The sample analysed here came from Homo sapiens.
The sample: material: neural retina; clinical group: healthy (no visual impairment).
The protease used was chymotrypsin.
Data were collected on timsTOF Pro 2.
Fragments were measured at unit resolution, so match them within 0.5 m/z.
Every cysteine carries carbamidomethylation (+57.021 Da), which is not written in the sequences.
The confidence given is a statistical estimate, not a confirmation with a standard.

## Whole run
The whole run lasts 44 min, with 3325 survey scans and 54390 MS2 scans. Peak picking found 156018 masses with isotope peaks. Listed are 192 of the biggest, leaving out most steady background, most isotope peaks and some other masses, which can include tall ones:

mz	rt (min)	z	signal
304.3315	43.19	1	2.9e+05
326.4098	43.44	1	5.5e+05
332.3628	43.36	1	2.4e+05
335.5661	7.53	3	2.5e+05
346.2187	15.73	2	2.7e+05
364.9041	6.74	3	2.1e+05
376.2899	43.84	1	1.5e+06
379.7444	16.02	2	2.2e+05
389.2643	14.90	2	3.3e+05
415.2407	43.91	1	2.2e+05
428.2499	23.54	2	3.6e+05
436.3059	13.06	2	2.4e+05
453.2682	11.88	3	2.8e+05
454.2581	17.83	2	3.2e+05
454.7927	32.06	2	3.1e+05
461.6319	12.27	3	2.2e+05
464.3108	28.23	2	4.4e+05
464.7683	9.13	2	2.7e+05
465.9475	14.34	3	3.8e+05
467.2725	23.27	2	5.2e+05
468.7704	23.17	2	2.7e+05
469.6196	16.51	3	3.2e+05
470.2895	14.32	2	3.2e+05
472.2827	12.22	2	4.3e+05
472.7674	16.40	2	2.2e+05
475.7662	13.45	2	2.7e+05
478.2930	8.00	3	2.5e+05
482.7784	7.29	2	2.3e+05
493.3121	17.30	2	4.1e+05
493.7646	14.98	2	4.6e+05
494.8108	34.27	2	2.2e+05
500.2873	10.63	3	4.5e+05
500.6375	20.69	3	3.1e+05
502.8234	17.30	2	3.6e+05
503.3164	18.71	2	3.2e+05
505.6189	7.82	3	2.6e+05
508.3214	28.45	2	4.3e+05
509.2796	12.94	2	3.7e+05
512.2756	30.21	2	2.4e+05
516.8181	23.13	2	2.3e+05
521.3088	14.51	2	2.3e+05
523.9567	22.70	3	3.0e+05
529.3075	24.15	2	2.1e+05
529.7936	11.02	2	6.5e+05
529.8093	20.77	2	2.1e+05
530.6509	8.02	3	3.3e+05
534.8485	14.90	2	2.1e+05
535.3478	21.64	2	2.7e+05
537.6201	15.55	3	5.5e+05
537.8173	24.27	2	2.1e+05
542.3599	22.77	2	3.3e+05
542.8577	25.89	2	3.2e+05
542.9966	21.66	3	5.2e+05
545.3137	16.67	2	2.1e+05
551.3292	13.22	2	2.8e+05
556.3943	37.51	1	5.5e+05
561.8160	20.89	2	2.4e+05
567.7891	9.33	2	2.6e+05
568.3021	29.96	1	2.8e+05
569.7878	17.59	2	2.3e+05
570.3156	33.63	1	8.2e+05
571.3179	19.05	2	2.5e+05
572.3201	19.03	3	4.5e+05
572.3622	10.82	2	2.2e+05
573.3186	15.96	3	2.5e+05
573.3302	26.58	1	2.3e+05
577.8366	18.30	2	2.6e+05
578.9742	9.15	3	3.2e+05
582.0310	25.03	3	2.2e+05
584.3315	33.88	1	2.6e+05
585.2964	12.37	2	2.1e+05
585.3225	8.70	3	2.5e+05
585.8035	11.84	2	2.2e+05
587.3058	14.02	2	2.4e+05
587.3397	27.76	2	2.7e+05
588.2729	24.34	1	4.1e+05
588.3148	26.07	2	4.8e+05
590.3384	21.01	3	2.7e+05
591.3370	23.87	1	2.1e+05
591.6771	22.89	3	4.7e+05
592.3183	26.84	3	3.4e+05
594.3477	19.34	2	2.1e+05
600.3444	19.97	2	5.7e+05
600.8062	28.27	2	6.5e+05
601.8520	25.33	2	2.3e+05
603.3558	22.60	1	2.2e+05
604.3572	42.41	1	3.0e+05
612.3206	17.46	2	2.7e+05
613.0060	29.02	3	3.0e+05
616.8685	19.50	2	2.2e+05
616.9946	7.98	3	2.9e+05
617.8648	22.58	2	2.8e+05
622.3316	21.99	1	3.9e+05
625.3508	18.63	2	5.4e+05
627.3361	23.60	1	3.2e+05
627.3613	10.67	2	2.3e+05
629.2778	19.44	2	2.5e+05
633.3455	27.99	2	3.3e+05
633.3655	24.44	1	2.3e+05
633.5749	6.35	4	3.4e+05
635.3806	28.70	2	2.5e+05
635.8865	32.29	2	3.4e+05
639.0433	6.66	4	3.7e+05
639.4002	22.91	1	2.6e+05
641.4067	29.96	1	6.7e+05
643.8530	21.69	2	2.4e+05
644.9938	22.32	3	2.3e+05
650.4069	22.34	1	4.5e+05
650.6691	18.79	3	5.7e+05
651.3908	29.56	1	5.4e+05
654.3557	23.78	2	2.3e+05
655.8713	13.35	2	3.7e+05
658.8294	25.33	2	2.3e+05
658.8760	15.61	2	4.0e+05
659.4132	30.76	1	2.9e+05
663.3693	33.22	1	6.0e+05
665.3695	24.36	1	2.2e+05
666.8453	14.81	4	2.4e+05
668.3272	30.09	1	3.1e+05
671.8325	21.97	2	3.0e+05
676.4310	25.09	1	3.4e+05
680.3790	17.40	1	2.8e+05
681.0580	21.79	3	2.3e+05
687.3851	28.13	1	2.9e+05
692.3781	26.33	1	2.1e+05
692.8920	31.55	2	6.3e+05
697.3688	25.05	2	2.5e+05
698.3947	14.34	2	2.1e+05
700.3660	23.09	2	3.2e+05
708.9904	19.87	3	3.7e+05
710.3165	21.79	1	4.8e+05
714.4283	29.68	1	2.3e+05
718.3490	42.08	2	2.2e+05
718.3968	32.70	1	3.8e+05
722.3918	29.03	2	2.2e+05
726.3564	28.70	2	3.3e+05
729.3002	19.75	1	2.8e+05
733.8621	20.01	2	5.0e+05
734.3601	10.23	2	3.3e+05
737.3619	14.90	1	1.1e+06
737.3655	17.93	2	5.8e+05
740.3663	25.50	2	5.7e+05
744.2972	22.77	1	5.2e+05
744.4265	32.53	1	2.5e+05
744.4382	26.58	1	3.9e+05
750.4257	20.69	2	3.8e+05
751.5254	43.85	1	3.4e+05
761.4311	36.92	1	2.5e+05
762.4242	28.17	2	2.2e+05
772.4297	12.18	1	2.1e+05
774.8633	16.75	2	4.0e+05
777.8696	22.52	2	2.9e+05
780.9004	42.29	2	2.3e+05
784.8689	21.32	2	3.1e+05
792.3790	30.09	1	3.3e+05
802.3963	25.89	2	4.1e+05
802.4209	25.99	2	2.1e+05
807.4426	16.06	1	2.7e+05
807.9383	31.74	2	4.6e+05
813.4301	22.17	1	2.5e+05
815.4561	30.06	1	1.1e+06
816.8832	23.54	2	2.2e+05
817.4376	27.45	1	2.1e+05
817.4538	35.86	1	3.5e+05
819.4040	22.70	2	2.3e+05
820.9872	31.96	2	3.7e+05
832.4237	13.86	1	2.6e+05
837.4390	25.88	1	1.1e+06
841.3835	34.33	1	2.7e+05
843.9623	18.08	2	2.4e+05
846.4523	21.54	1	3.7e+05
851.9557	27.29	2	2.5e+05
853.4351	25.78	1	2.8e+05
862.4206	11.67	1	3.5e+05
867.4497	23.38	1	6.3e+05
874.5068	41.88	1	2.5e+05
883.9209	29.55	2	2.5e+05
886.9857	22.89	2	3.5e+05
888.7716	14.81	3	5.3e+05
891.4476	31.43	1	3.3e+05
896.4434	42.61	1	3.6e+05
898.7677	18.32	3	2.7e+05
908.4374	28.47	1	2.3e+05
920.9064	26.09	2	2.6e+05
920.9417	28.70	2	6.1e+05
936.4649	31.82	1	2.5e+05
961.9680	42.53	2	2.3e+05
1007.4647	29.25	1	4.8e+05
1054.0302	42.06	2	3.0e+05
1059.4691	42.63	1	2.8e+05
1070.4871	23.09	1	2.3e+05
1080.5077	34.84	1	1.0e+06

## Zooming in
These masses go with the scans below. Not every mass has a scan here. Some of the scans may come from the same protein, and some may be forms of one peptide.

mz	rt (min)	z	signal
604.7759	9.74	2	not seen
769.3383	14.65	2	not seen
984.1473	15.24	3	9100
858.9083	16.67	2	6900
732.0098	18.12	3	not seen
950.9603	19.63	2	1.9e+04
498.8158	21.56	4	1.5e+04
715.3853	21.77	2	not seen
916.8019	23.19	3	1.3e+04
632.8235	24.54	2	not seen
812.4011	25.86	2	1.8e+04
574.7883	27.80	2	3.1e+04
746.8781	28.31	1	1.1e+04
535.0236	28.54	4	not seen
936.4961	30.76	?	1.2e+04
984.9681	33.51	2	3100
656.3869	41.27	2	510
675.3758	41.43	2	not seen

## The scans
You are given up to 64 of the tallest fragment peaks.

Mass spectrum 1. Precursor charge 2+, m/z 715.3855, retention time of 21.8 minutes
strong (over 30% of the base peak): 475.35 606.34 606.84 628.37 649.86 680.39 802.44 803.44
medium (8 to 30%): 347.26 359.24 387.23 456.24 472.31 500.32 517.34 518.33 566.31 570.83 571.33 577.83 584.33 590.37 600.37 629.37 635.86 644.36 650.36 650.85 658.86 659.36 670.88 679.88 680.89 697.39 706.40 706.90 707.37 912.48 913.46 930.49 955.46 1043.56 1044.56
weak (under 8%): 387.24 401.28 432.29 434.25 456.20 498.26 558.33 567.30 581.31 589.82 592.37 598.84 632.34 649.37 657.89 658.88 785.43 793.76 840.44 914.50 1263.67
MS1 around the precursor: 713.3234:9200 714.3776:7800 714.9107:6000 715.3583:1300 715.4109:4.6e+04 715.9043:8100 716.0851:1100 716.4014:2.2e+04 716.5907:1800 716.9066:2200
Best hit: APAFLQPDDKKSL
Confidence: very strong
Also possible: none
Source protein: Microtubule-associated protein 2 (MAP2, P11137)
Peak assignments: 347.26: y3; 475.35: y4; 590.37: y5; 802.44: y7; 930.49: y8; 1043.56: y9; 679.88: y12^2+; 387.23: b4; 500.32: b5; 628.37: b6; 840.44: b8; 955.46: b9; 606.34: b11^2+; 649.86: b12^2+; 785.43: y7-NH3; 912.48: y8-H2O; 913.46: y8-NH3; 359.24: a4; 472.31: a5; 600.37: a6; 697.39: a7; 706.40: p-H2O^2+; 629.37: b6 M+1; 803.44: y7 M+1; 914.50: y8-NH3 M+1; 1044.56: y9 M+1

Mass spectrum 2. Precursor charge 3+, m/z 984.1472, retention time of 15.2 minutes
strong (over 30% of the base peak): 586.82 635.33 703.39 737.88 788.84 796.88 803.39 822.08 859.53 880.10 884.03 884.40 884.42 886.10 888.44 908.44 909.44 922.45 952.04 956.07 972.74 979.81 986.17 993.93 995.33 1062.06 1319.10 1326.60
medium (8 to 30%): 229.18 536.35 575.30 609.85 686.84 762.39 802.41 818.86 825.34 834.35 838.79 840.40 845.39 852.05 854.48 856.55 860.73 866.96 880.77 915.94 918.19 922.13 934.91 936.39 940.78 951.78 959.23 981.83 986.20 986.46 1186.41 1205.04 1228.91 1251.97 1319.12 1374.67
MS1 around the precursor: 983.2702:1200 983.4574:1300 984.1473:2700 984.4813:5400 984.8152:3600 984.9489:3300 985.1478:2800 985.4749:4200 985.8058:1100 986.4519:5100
Best hit: VSQPETTKTYPDKKDMQGTEEEKAPL
Confidence: strong
Also possible: none
Source protein: Microtubule-associated protein 2 (MAP2, P11137)
Peak assignments: 229.18: y2; 1319.10: y23^2+; 922.45: y24^3+; 1326.60: b23^2+; 884.42: b23^3+; 940.78: b25^3+; 854.48: b8-NH3; 802.41: y14^2+ or b14^2+; 908.44: y16^2+ or b24^3+

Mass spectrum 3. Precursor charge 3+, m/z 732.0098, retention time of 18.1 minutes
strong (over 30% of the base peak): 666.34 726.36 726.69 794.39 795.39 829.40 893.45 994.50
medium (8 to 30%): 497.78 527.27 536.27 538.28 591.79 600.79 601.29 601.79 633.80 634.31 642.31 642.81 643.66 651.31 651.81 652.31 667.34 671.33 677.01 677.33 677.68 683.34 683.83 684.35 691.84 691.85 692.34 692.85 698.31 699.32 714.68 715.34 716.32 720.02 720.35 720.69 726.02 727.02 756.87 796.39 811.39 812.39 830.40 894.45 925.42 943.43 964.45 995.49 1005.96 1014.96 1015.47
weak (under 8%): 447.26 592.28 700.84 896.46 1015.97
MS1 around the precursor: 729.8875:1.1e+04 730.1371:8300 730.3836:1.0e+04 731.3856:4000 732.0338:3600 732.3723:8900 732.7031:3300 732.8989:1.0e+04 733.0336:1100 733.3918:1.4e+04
Best hit: EEEKEAINQETVQQRDTF
Confidence: very strong
Also possible: none
Source protein: Microtubule-associated protein 2 (MAP2, P11137)
Peak assignments: 538.28: y4; 666.34: y5; 794.39: y6; 893.45: y7; 447.26: y7^2+; 994.50: y8; 716.32: b6; 829.40: b7; 943.43: b8; 536.27: b9^2+; 600.79: b10^2+; 651.31: b11^2+; 700.84: b12^2+; 964.45: b16^2+; 1014.96: b17^2+; 698.31: b6-H2O; 811.39: b7-H2O; 925.42: b8-H2O; 726.36: p-H2O^3+; 667.34: y5 M+1; 795.39: y6 M+1; 830.40: b7 M+1; 894.45: y7 M+1; 995.49: y8 M+1

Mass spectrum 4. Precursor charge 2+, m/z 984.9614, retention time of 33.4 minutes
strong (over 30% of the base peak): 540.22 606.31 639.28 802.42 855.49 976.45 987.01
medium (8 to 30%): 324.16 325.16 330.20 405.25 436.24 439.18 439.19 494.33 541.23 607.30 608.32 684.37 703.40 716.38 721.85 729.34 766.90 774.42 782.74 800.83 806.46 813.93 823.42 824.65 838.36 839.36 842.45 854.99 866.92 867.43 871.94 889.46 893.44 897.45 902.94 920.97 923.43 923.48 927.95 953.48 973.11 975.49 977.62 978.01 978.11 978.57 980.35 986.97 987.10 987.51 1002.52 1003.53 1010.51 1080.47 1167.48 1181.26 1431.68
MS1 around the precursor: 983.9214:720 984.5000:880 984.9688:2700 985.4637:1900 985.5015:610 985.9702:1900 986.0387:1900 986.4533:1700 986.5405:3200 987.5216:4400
Best hit: KQDSFPVSLEQAVTDSAM(+15.99)
Confidence: very strong
Also possible: none
Source protein: Microtubule-associated protein 2 (MAP2, P11137)
Peak assignments: 324.16: y3; 439.19: y4; 540.22: y5; 639.28: y6; 838.36: y8; 1080.47: y10; 1167.48: y11; 606.31: b5; 703.40: b6; 802.42: b7; 889.46: b8; 1002.52: b9; 774.42: a7; 976.45: p-H2O^2+; 541.23: y5 M+1; 607.30: b5 M+1; 1003.53: b9 M+1

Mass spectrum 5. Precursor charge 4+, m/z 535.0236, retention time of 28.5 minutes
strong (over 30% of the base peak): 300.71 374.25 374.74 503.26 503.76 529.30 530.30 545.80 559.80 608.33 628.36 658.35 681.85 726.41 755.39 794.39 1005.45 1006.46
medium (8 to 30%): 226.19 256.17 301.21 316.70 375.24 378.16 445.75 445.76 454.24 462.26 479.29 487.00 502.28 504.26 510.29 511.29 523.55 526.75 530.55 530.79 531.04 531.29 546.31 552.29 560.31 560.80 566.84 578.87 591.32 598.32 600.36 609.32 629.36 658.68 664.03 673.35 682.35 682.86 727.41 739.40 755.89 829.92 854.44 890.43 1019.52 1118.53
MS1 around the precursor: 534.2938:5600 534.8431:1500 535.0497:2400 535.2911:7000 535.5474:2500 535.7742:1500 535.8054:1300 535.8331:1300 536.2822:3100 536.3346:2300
Best hit: REKDVFDDIPKWEGKQF
Confidence: very strong
Also possible: none
Source protein: Microtubule-associated protein 2 (MAP2, P11137)
Peak assignments: 479.29: y4; 608.33: y5; 794.39: y6; 1019.52: y8; 510.29: y8^2+; 566.84: y9^2+; 681.85: y11^2+; 755.39: y12^2+; 529.30: b4; 628.36: b5; 890.43: b7; 445.76: b7^2+; 1005.45: b8; 503.26: b8^2+; 1118.53: b9; 559.80: b9^2+; 829.92: b13^2+; 658.35: b16^3+; 591.32: y5-NH3; 600.36: a5; 530.79: p-H2O^4+; 530.30: b4 M+1; 609.32: y5 M+1; 629.36: b5 M+1

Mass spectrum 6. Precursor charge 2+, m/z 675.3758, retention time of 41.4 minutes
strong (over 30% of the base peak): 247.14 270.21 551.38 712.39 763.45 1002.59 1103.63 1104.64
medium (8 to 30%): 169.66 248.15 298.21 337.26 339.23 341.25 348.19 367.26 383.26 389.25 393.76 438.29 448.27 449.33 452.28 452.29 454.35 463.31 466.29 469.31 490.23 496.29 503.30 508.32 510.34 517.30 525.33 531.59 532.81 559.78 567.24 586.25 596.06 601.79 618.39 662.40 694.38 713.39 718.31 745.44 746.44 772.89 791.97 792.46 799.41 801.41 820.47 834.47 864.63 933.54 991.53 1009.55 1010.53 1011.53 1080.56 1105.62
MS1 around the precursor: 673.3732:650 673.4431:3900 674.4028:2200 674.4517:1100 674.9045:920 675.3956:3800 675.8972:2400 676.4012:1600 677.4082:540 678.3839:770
Best hit: GLVAPISPGPLTPM
Confidence: very strong
Also possible: none
Source protein: Microtubule-associated protein 2 (MAP2, P11137)
Peak assignments: 247.14: y2; 348.19: y3; 712.39: y7; 799.41: y8; 1009.55: y10; 1080.56: y11; 270.21: b3; 341.25: b4; 438.29: b5; 551.38: b6; 792.46: b9; 1002.59: b11; 1103.63: b12; 694.38: y7-H2O; 991.53: y10-H2O; 713.39: y7 M+1; 1104.64: b12 M+1

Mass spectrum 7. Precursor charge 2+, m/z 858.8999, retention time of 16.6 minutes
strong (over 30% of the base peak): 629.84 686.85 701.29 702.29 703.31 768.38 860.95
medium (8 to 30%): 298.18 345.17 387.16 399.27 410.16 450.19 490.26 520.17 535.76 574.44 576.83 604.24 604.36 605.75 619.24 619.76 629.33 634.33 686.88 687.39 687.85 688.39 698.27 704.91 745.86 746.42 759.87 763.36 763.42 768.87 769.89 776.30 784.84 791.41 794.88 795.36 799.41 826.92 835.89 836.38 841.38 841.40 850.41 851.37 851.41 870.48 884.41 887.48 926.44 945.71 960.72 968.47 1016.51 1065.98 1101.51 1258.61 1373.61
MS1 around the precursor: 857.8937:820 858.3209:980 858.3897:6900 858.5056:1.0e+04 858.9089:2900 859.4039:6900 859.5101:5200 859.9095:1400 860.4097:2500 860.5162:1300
Best hit: KEEATKSIEPGSDYY
Confidence: very strong
Also possible: none
Source protein: Microtubule-associated protein 2 (MAP2, P11137)
Peak assignments: 345.17: y2; 604.24: y5; 701.29: y6; 794.88: y14^2+; 387.16: b3; 687.39: b6; 887.48: b8; 1016.51: b9; 686.85: b13^2+; 768.38: b14^2+; 870.48: b8-NH3

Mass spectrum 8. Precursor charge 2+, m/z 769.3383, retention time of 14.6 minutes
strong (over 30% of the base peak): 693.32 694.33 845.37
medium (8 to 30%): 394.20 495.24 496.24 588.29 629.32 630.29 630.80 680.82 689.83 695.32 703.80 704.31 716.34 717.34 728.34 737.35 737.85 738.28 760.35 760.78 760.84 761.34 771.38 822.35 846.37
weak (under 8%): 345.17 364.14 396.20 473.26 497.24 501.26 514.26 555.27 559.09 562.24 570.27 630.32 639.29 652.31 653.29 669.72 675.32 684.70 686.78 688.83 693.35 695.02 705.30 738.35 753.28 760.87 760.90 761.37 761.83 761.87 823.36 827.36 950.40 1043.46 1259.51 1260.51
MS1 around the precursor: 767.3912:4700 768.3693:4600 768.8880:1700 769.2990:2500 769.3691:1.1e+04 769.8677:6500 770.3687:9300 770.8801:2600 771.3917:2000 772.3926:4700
Best hit: SEQKDQEPTTDM(+15.99)L
Confidence: very strong
Also possible: none
Source protein: Microtubule-associated protein 2 (MAP2, P11137)
Peak assignments: 394.20: y3; 495.24: y4; 693.32: y6; 822.35: y7; 950.40: y8; 345.17: b3; 473.26: b4; 588.29: b5; 716.34: b6; 845.37: b7; 1043.46: b9; 1259.51: b11; 630.29: b11^2+; 703.80: b12^2+; 675.32: y6-H2O; 570.27: b5-H2O; 827.36: b7-H2O; 760.35: p-H2O^2+; 823.36: y7 M+1; 846.37: b7 M+1; 1260.51: b11 M+1

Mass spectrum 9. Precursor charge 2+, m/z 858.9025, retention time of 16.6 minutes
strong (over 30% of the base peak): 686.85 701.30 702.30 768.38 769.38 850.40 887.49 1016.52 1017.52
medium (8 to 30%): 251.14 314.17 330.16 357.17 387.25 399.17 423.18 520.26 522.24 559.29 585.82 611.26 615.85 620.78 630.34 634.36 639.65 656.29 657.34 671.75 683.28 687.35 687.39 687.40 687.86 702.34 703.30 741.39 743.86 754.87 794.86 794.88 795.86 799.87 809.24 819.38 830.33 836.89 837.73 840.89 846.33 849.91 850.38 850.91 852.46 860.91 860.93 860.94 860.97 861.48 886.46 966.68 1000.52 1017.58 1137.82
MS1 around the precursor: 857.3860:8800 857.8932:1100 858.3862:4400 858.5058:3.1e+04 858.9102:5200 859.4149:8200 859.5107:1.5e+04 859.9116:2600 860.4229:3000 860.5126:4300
The same precursor as scan 7 and at about the same time. Recurring here: that scan's b3, b6, b8, b9, b13^2+, b14^2+, y6 and y14^2+.
Best hit: KEEATKSIEPGSDYY
Confidence: very strong
Also possible: none
Source protein: Microtubule-associated protein 2 (MAP2, P11137)
Peak assignments: 701.30: y6; 830.33: y7; 630.34: y11^2+; 794.88: y14^2+; 387.25: b3; 559.29: b5; 687.35: b6; 887.49: b8; 1016.52: b9; 686.85: b13^2+; 768.38: b14^2+; 683.28: y6-H2O; 849.91: p-H2O^2+; 702.30: y6 M+1

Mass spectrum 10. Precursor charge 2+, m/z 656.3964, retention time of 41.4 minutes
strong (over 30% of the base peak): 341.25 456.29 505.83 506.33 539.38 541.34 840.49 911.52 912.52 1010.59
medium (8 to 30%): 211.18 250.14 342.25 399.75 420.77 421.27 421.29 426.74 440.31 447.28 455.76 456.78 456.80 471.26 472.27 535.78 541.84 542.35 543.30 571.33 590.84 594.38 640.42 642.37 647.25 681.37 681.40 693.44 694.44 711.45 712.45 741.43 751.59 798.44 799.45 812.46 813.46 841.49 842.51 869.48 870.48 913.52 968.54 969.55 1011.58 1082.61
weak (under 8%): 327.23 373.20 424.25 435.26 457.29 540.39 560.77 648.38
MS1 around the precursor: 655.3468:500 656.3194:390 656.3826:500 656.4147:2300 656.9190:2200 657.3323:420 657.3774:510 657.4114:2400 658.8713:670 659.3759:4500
Best hit: IVQVVTAEAVAVL
Confidence: very strong
Also possible: none
Source protein: Microtubule-associated protein 2 (MAP2, P11137)
Peak assignments: 472.27: y5; 341.25: b3; 440.31: b4; 539.38: b5; 640.42: b6; 711.45: b7; 840.49: b8; 911.52: b9; 1010.59: b10; 1082.61: y11-NH3; 693.44: b7-H2O; 812.46: a8; 540.39: b5 M+1; 841.49: b8 M+1; 912.52: b9 M+1; 1011.58: b10 M+1

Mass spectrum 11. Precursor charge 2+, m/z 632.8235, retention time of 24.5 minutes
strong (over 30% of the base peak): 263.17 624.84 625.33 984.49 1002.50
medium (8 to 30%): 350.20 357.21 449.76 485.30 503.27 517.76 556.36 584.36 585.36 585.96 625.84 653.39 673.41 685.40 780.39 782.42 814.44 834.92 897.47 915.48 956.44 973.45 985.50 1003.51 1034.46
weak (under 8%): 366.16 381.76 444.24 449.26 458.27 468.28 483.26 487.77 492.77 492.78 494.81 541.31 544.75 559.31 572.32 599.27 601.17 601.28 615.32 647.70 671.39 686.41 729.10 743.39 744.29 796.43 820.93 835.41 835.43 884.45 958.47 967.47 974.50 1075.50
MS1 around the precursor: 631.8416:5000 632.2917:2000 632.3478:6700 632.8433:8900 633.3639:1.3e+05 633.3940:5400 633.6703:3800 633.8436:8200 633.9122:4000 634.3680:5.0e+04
Best hit: KNEIVTETSPF
Confidence: very strong
Also possible: none
Source protein: Microtubule-associated protein 2 (MAP2, P11137)
Peak assignments: 263.17: y2; 350.20: y3; 780.39: y7; 485.30: b4; 584.36: b5; 685.40: b6; 814.44: b7; 915.48: b8; 1002.50: b9; 468.28: b4-NH3; 796.43: b7-H2O; 897.47: b8-H2O; 984.49: b9-H2O; 556.36: a5; 585.36: b5 M+1; 686.41: b6 M+1; 1003.51: b9 M+1

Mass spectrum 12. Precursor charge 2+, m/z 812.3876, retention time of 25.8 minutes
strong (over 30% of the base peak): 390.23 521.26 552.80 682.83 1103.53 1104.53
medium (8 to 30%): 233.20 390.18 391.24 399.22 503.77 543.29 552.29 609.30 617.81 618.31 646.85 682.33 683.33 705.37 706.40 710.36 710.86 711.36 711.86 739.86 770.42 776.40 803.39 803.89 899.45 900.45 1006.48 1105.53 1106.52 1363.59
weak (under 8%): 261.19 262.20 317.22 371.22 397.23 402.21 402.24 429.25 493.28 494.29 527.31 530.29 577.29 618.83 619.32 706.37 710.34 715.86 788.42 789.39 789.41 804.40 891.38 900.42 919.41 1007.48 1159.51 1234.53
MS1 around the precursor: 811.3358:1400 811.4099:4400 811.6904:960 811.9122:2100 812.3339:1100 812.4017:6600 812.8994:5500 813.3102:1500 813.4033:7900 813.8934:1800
Best hit: FIEMPTEAKKDEW
Confidence: very strong
Also possible: none
Source protein: Microtubule-associated protein 2 (MAP2, P11137)
Peak assignments: 577.29: y4; 705.37: y5; 776.40: y6; 1006.48: y8; 503.77: y8^2+; 1103.53: y9; 552.29: y9^2+; 1234.53: y10; 617.81: y10^2+; 1363.59: y11; 682.33: y11^2+; 261.19: b2; 390.23: b3; 521.26: b4; 618.31: b5; 919.41: b8; 710.36: b12^2+; 317.22: y2-NH3; 543.29: y9-H2O^2+; 233.20: a2; 493.28: a4; 891.38: a8; 803.39: p-H2O^2+; 391.24: b3 M+1; 706.37: y5 M+1; 1007.48: y8 M+1; 1104.53: y9 M+1

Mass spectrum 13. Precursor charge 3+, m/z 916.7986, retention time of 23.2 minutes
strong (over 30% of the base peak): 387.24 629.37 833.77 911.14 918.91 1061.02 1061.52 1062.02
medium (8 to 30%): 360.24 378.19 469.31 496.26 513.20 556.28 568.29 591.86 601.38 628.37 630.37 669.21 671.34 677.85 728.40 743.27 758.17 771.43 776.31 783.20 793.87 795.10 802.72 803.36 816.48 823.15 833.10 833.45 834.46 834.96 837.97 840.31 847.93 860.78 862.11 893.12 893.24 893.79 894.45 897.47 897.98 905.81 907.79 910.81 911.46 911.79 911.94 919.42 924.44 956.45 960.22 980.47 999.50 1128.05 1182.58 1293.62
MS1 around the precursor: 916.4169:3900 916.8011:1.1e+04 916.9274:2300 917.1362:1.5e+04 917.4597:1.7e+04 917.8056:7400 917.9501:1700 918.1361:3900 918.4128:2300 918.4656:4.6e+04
Best hit: APAFLQPDDKKSLQQTSGPATAKDSF
Confidence: strong
Also possible: none
Source protein: Microtubule-associated protein 2 (MAP2, P11137)
Peak assignments: 496.26: y4; 980.47: y10; 833.77: y16^2+; 897.47: y17^2+; 1061.52: y20^2+; 387.24: b4; 628.37: b6; 834.46: b15^2+; 911.14: p-H2O^3+

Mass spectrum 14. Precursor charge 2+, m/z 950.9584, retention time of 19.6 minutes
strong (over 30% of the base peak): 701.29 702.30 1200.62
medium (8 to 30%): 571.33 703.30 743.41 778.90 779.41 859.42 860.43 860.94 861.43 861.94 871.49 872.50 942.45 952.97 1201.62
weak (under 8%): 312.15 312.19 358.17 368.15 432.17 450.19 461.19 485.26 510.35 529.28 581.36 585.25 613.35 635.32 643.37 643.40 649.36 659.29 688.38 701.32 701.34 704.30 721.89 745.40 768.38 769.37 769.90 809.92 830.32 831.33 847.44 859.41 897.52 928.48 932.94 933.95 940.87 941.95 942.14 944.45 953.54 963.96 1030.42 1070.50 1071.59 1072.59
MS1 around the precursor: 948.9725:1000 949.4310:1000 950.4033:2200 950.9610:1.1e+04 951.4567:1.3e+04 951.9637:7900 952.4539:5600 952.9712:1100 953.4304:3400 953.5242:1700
Relative to scan 9, the neutral mass is about 184.11 Da heavier. The peaks in common include that scan's y6 and y7. Moved by the same mass: that scan's b3 to 571.33 (b5 here), b5 to 743.41 (b7 here), b6 to 871.49 (b8 here), b8 to 1071.59 (b10 here), b9 to 1200.62 (b11 here).
Best hit: ALKEEATKSIEPGSDYY
Confidence: very strong
Also possible: none
Source protein: Microtubule-associated protein 2 (MAP2, P11137)
Peak assignments: 701.29: y6; 830.32: y7; 1030.42: y9; 571.33: b5; 743.41: b7; 871.49: b8; 1071.59: b10; 1200.62: b11; 778.90: b15^2+; 860.43: b16^2+; 529.28: y4-H2O; 941.95: p-H2O^2+; 1201.62: b11 M+1

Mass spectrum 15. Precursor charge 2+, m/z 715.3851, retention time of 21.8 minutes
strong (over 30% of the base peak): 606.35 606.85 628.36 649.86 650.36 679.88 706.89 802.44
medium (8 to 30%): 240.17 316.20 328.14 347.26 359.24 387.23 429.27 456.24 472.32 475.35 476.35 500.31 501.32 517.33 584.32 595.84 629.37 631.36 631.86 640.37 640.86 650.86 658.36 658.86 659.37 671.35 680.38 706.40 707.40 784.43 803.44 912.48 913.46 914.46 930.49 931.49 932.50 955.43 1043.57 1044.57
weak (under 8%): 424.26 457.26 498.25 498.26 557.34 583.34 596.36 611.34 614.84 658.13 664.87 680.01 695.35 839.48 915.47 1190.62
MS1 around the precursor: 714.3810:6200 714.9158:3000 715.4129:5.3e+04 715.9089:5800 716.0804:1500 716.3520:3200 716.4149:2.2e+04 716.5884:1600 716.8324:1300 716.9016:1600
Same precursor as scan 1 and at about the same time. The peaks in common include that scan's b11^2+, b12^2+, y3, y4, y7, y8, y9 and y12^2+.
Best hit: APAFLQPDDKKSL
Confidence: very strong
Also possible: none
Source protein: Microtubule-associated protein 2 (MAP2, P11137)
Peak assignments: 347.26: y3; 475.35: y4; 802.44: y7; 930.49: y8; 1043.57: y9; 1190.62: y10; 595.84: y10^2+; 631.36: y11^2+; 679.88: y12^2+; 240.17: b3; 387.23: b4; 500.31: b5; 628.36: b6; 955.43: b9; 606.35: b11^2+; 649.86: b12^2+; 784.43: y7-H2O; 912.48: y8-H2O; 913.46: y8-NH3; 611.34: b6-NH3; 707.40: b7-H2O; 359.24: a4; 472.32: a5; 706.40: p-H2O^2+; 501.32: b5 M+1; 629.37: b6 M+1; 803.44: y7 M+1; 931.49: y8 M+1; 1044.57: y9 M+1

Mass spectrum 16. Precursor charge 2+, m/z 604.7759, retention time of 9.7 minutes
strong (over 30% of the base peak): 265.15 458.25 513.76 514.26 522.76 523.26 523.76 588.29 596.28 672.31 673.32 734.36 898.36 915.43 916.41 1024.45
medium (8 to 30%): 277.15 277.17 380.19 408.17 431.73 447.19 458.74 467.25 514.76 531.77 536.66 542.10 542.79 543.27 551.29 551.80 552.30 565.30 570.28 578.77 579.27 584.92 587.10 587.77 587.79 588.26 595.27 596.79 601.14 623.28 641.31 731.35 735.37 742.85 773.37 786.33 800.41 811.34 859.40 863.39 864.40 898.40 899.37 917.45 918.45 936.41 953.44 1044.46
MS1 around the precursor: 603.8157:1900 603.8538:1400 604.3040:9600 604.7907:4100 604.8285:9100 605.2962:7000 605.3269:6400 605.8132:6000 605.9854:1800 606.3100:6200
Best hit: YEDKSGMSKY at M+1
Confidence: strong
Also possible: none
Source protein: Microtubule-associated protein 2 (MAP2, P11137)
Peak assignments: 672.31: y6; 800.41: y7; 915.43: y8; 458.25: y8^2+; 1044.46: y9; 522.76: y9^2+; 408.17: b3; 623.28: b5; 811.34: b7; 898.36: b8; 265.15: a2; 380.19: a3 or y3-NH3; 513.76: b9^2+ or y9-H2O^2+; 916.41: y8 M+1

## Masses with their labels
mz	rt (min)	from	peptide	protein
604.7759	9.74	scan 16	YEDKSGMSKY at M+1	MAP2
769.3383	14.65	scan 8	SEQKDQEPTTDM(+15.99)L	MAP2
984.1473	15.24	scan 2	VSQPETTKTYPDKKDMQGTEEEKAPL	MAP2
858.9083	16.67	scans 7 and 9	KEEATKSIEPGSDYY	MAP2
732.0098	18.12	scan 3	EEEKEAINQETVQQRDTF	MAP2
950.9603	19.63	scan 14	ALKEEATKSIEPGSDYY	MAP2
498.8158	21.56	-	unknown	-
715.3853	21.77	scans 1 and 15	APAFLQPDDKKSL	MAP2
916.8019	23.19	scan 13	APAFLQPDDKKSLQQTSGPATAKDSF	MAP2
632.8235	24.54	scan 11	KNEIVTETSPF	MAP2
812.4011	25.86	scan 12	FIEMPTEAKKDEW	MAP2
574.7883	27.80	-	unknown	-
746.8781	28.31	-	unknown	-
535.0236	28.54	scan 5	REKDVFDDIPKWEGKQF	MAP2
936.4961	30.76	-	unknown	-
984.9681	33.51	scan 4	KQDSFPVSLEQAVTDSAM(+15.99)	MAP2
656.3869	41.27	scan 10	IVQVVTAEAVAVL	MAP2
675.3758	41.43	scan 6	GLVAPISPGPLTPM	MAP2

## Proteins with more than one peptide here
- Scans 1, 2, 3, 4, 5, 6, 7, 8, 9, 10, 11, 12, 13, 14, 15 and 16: 14 peptides of Microtubule-associated protein 2 (MAP2, P11137). These scans cover residues 94-106, 198-223, 266-309, 330-366, 409-426, 482-512, 563-572 and 577-593 of its 1827 residues.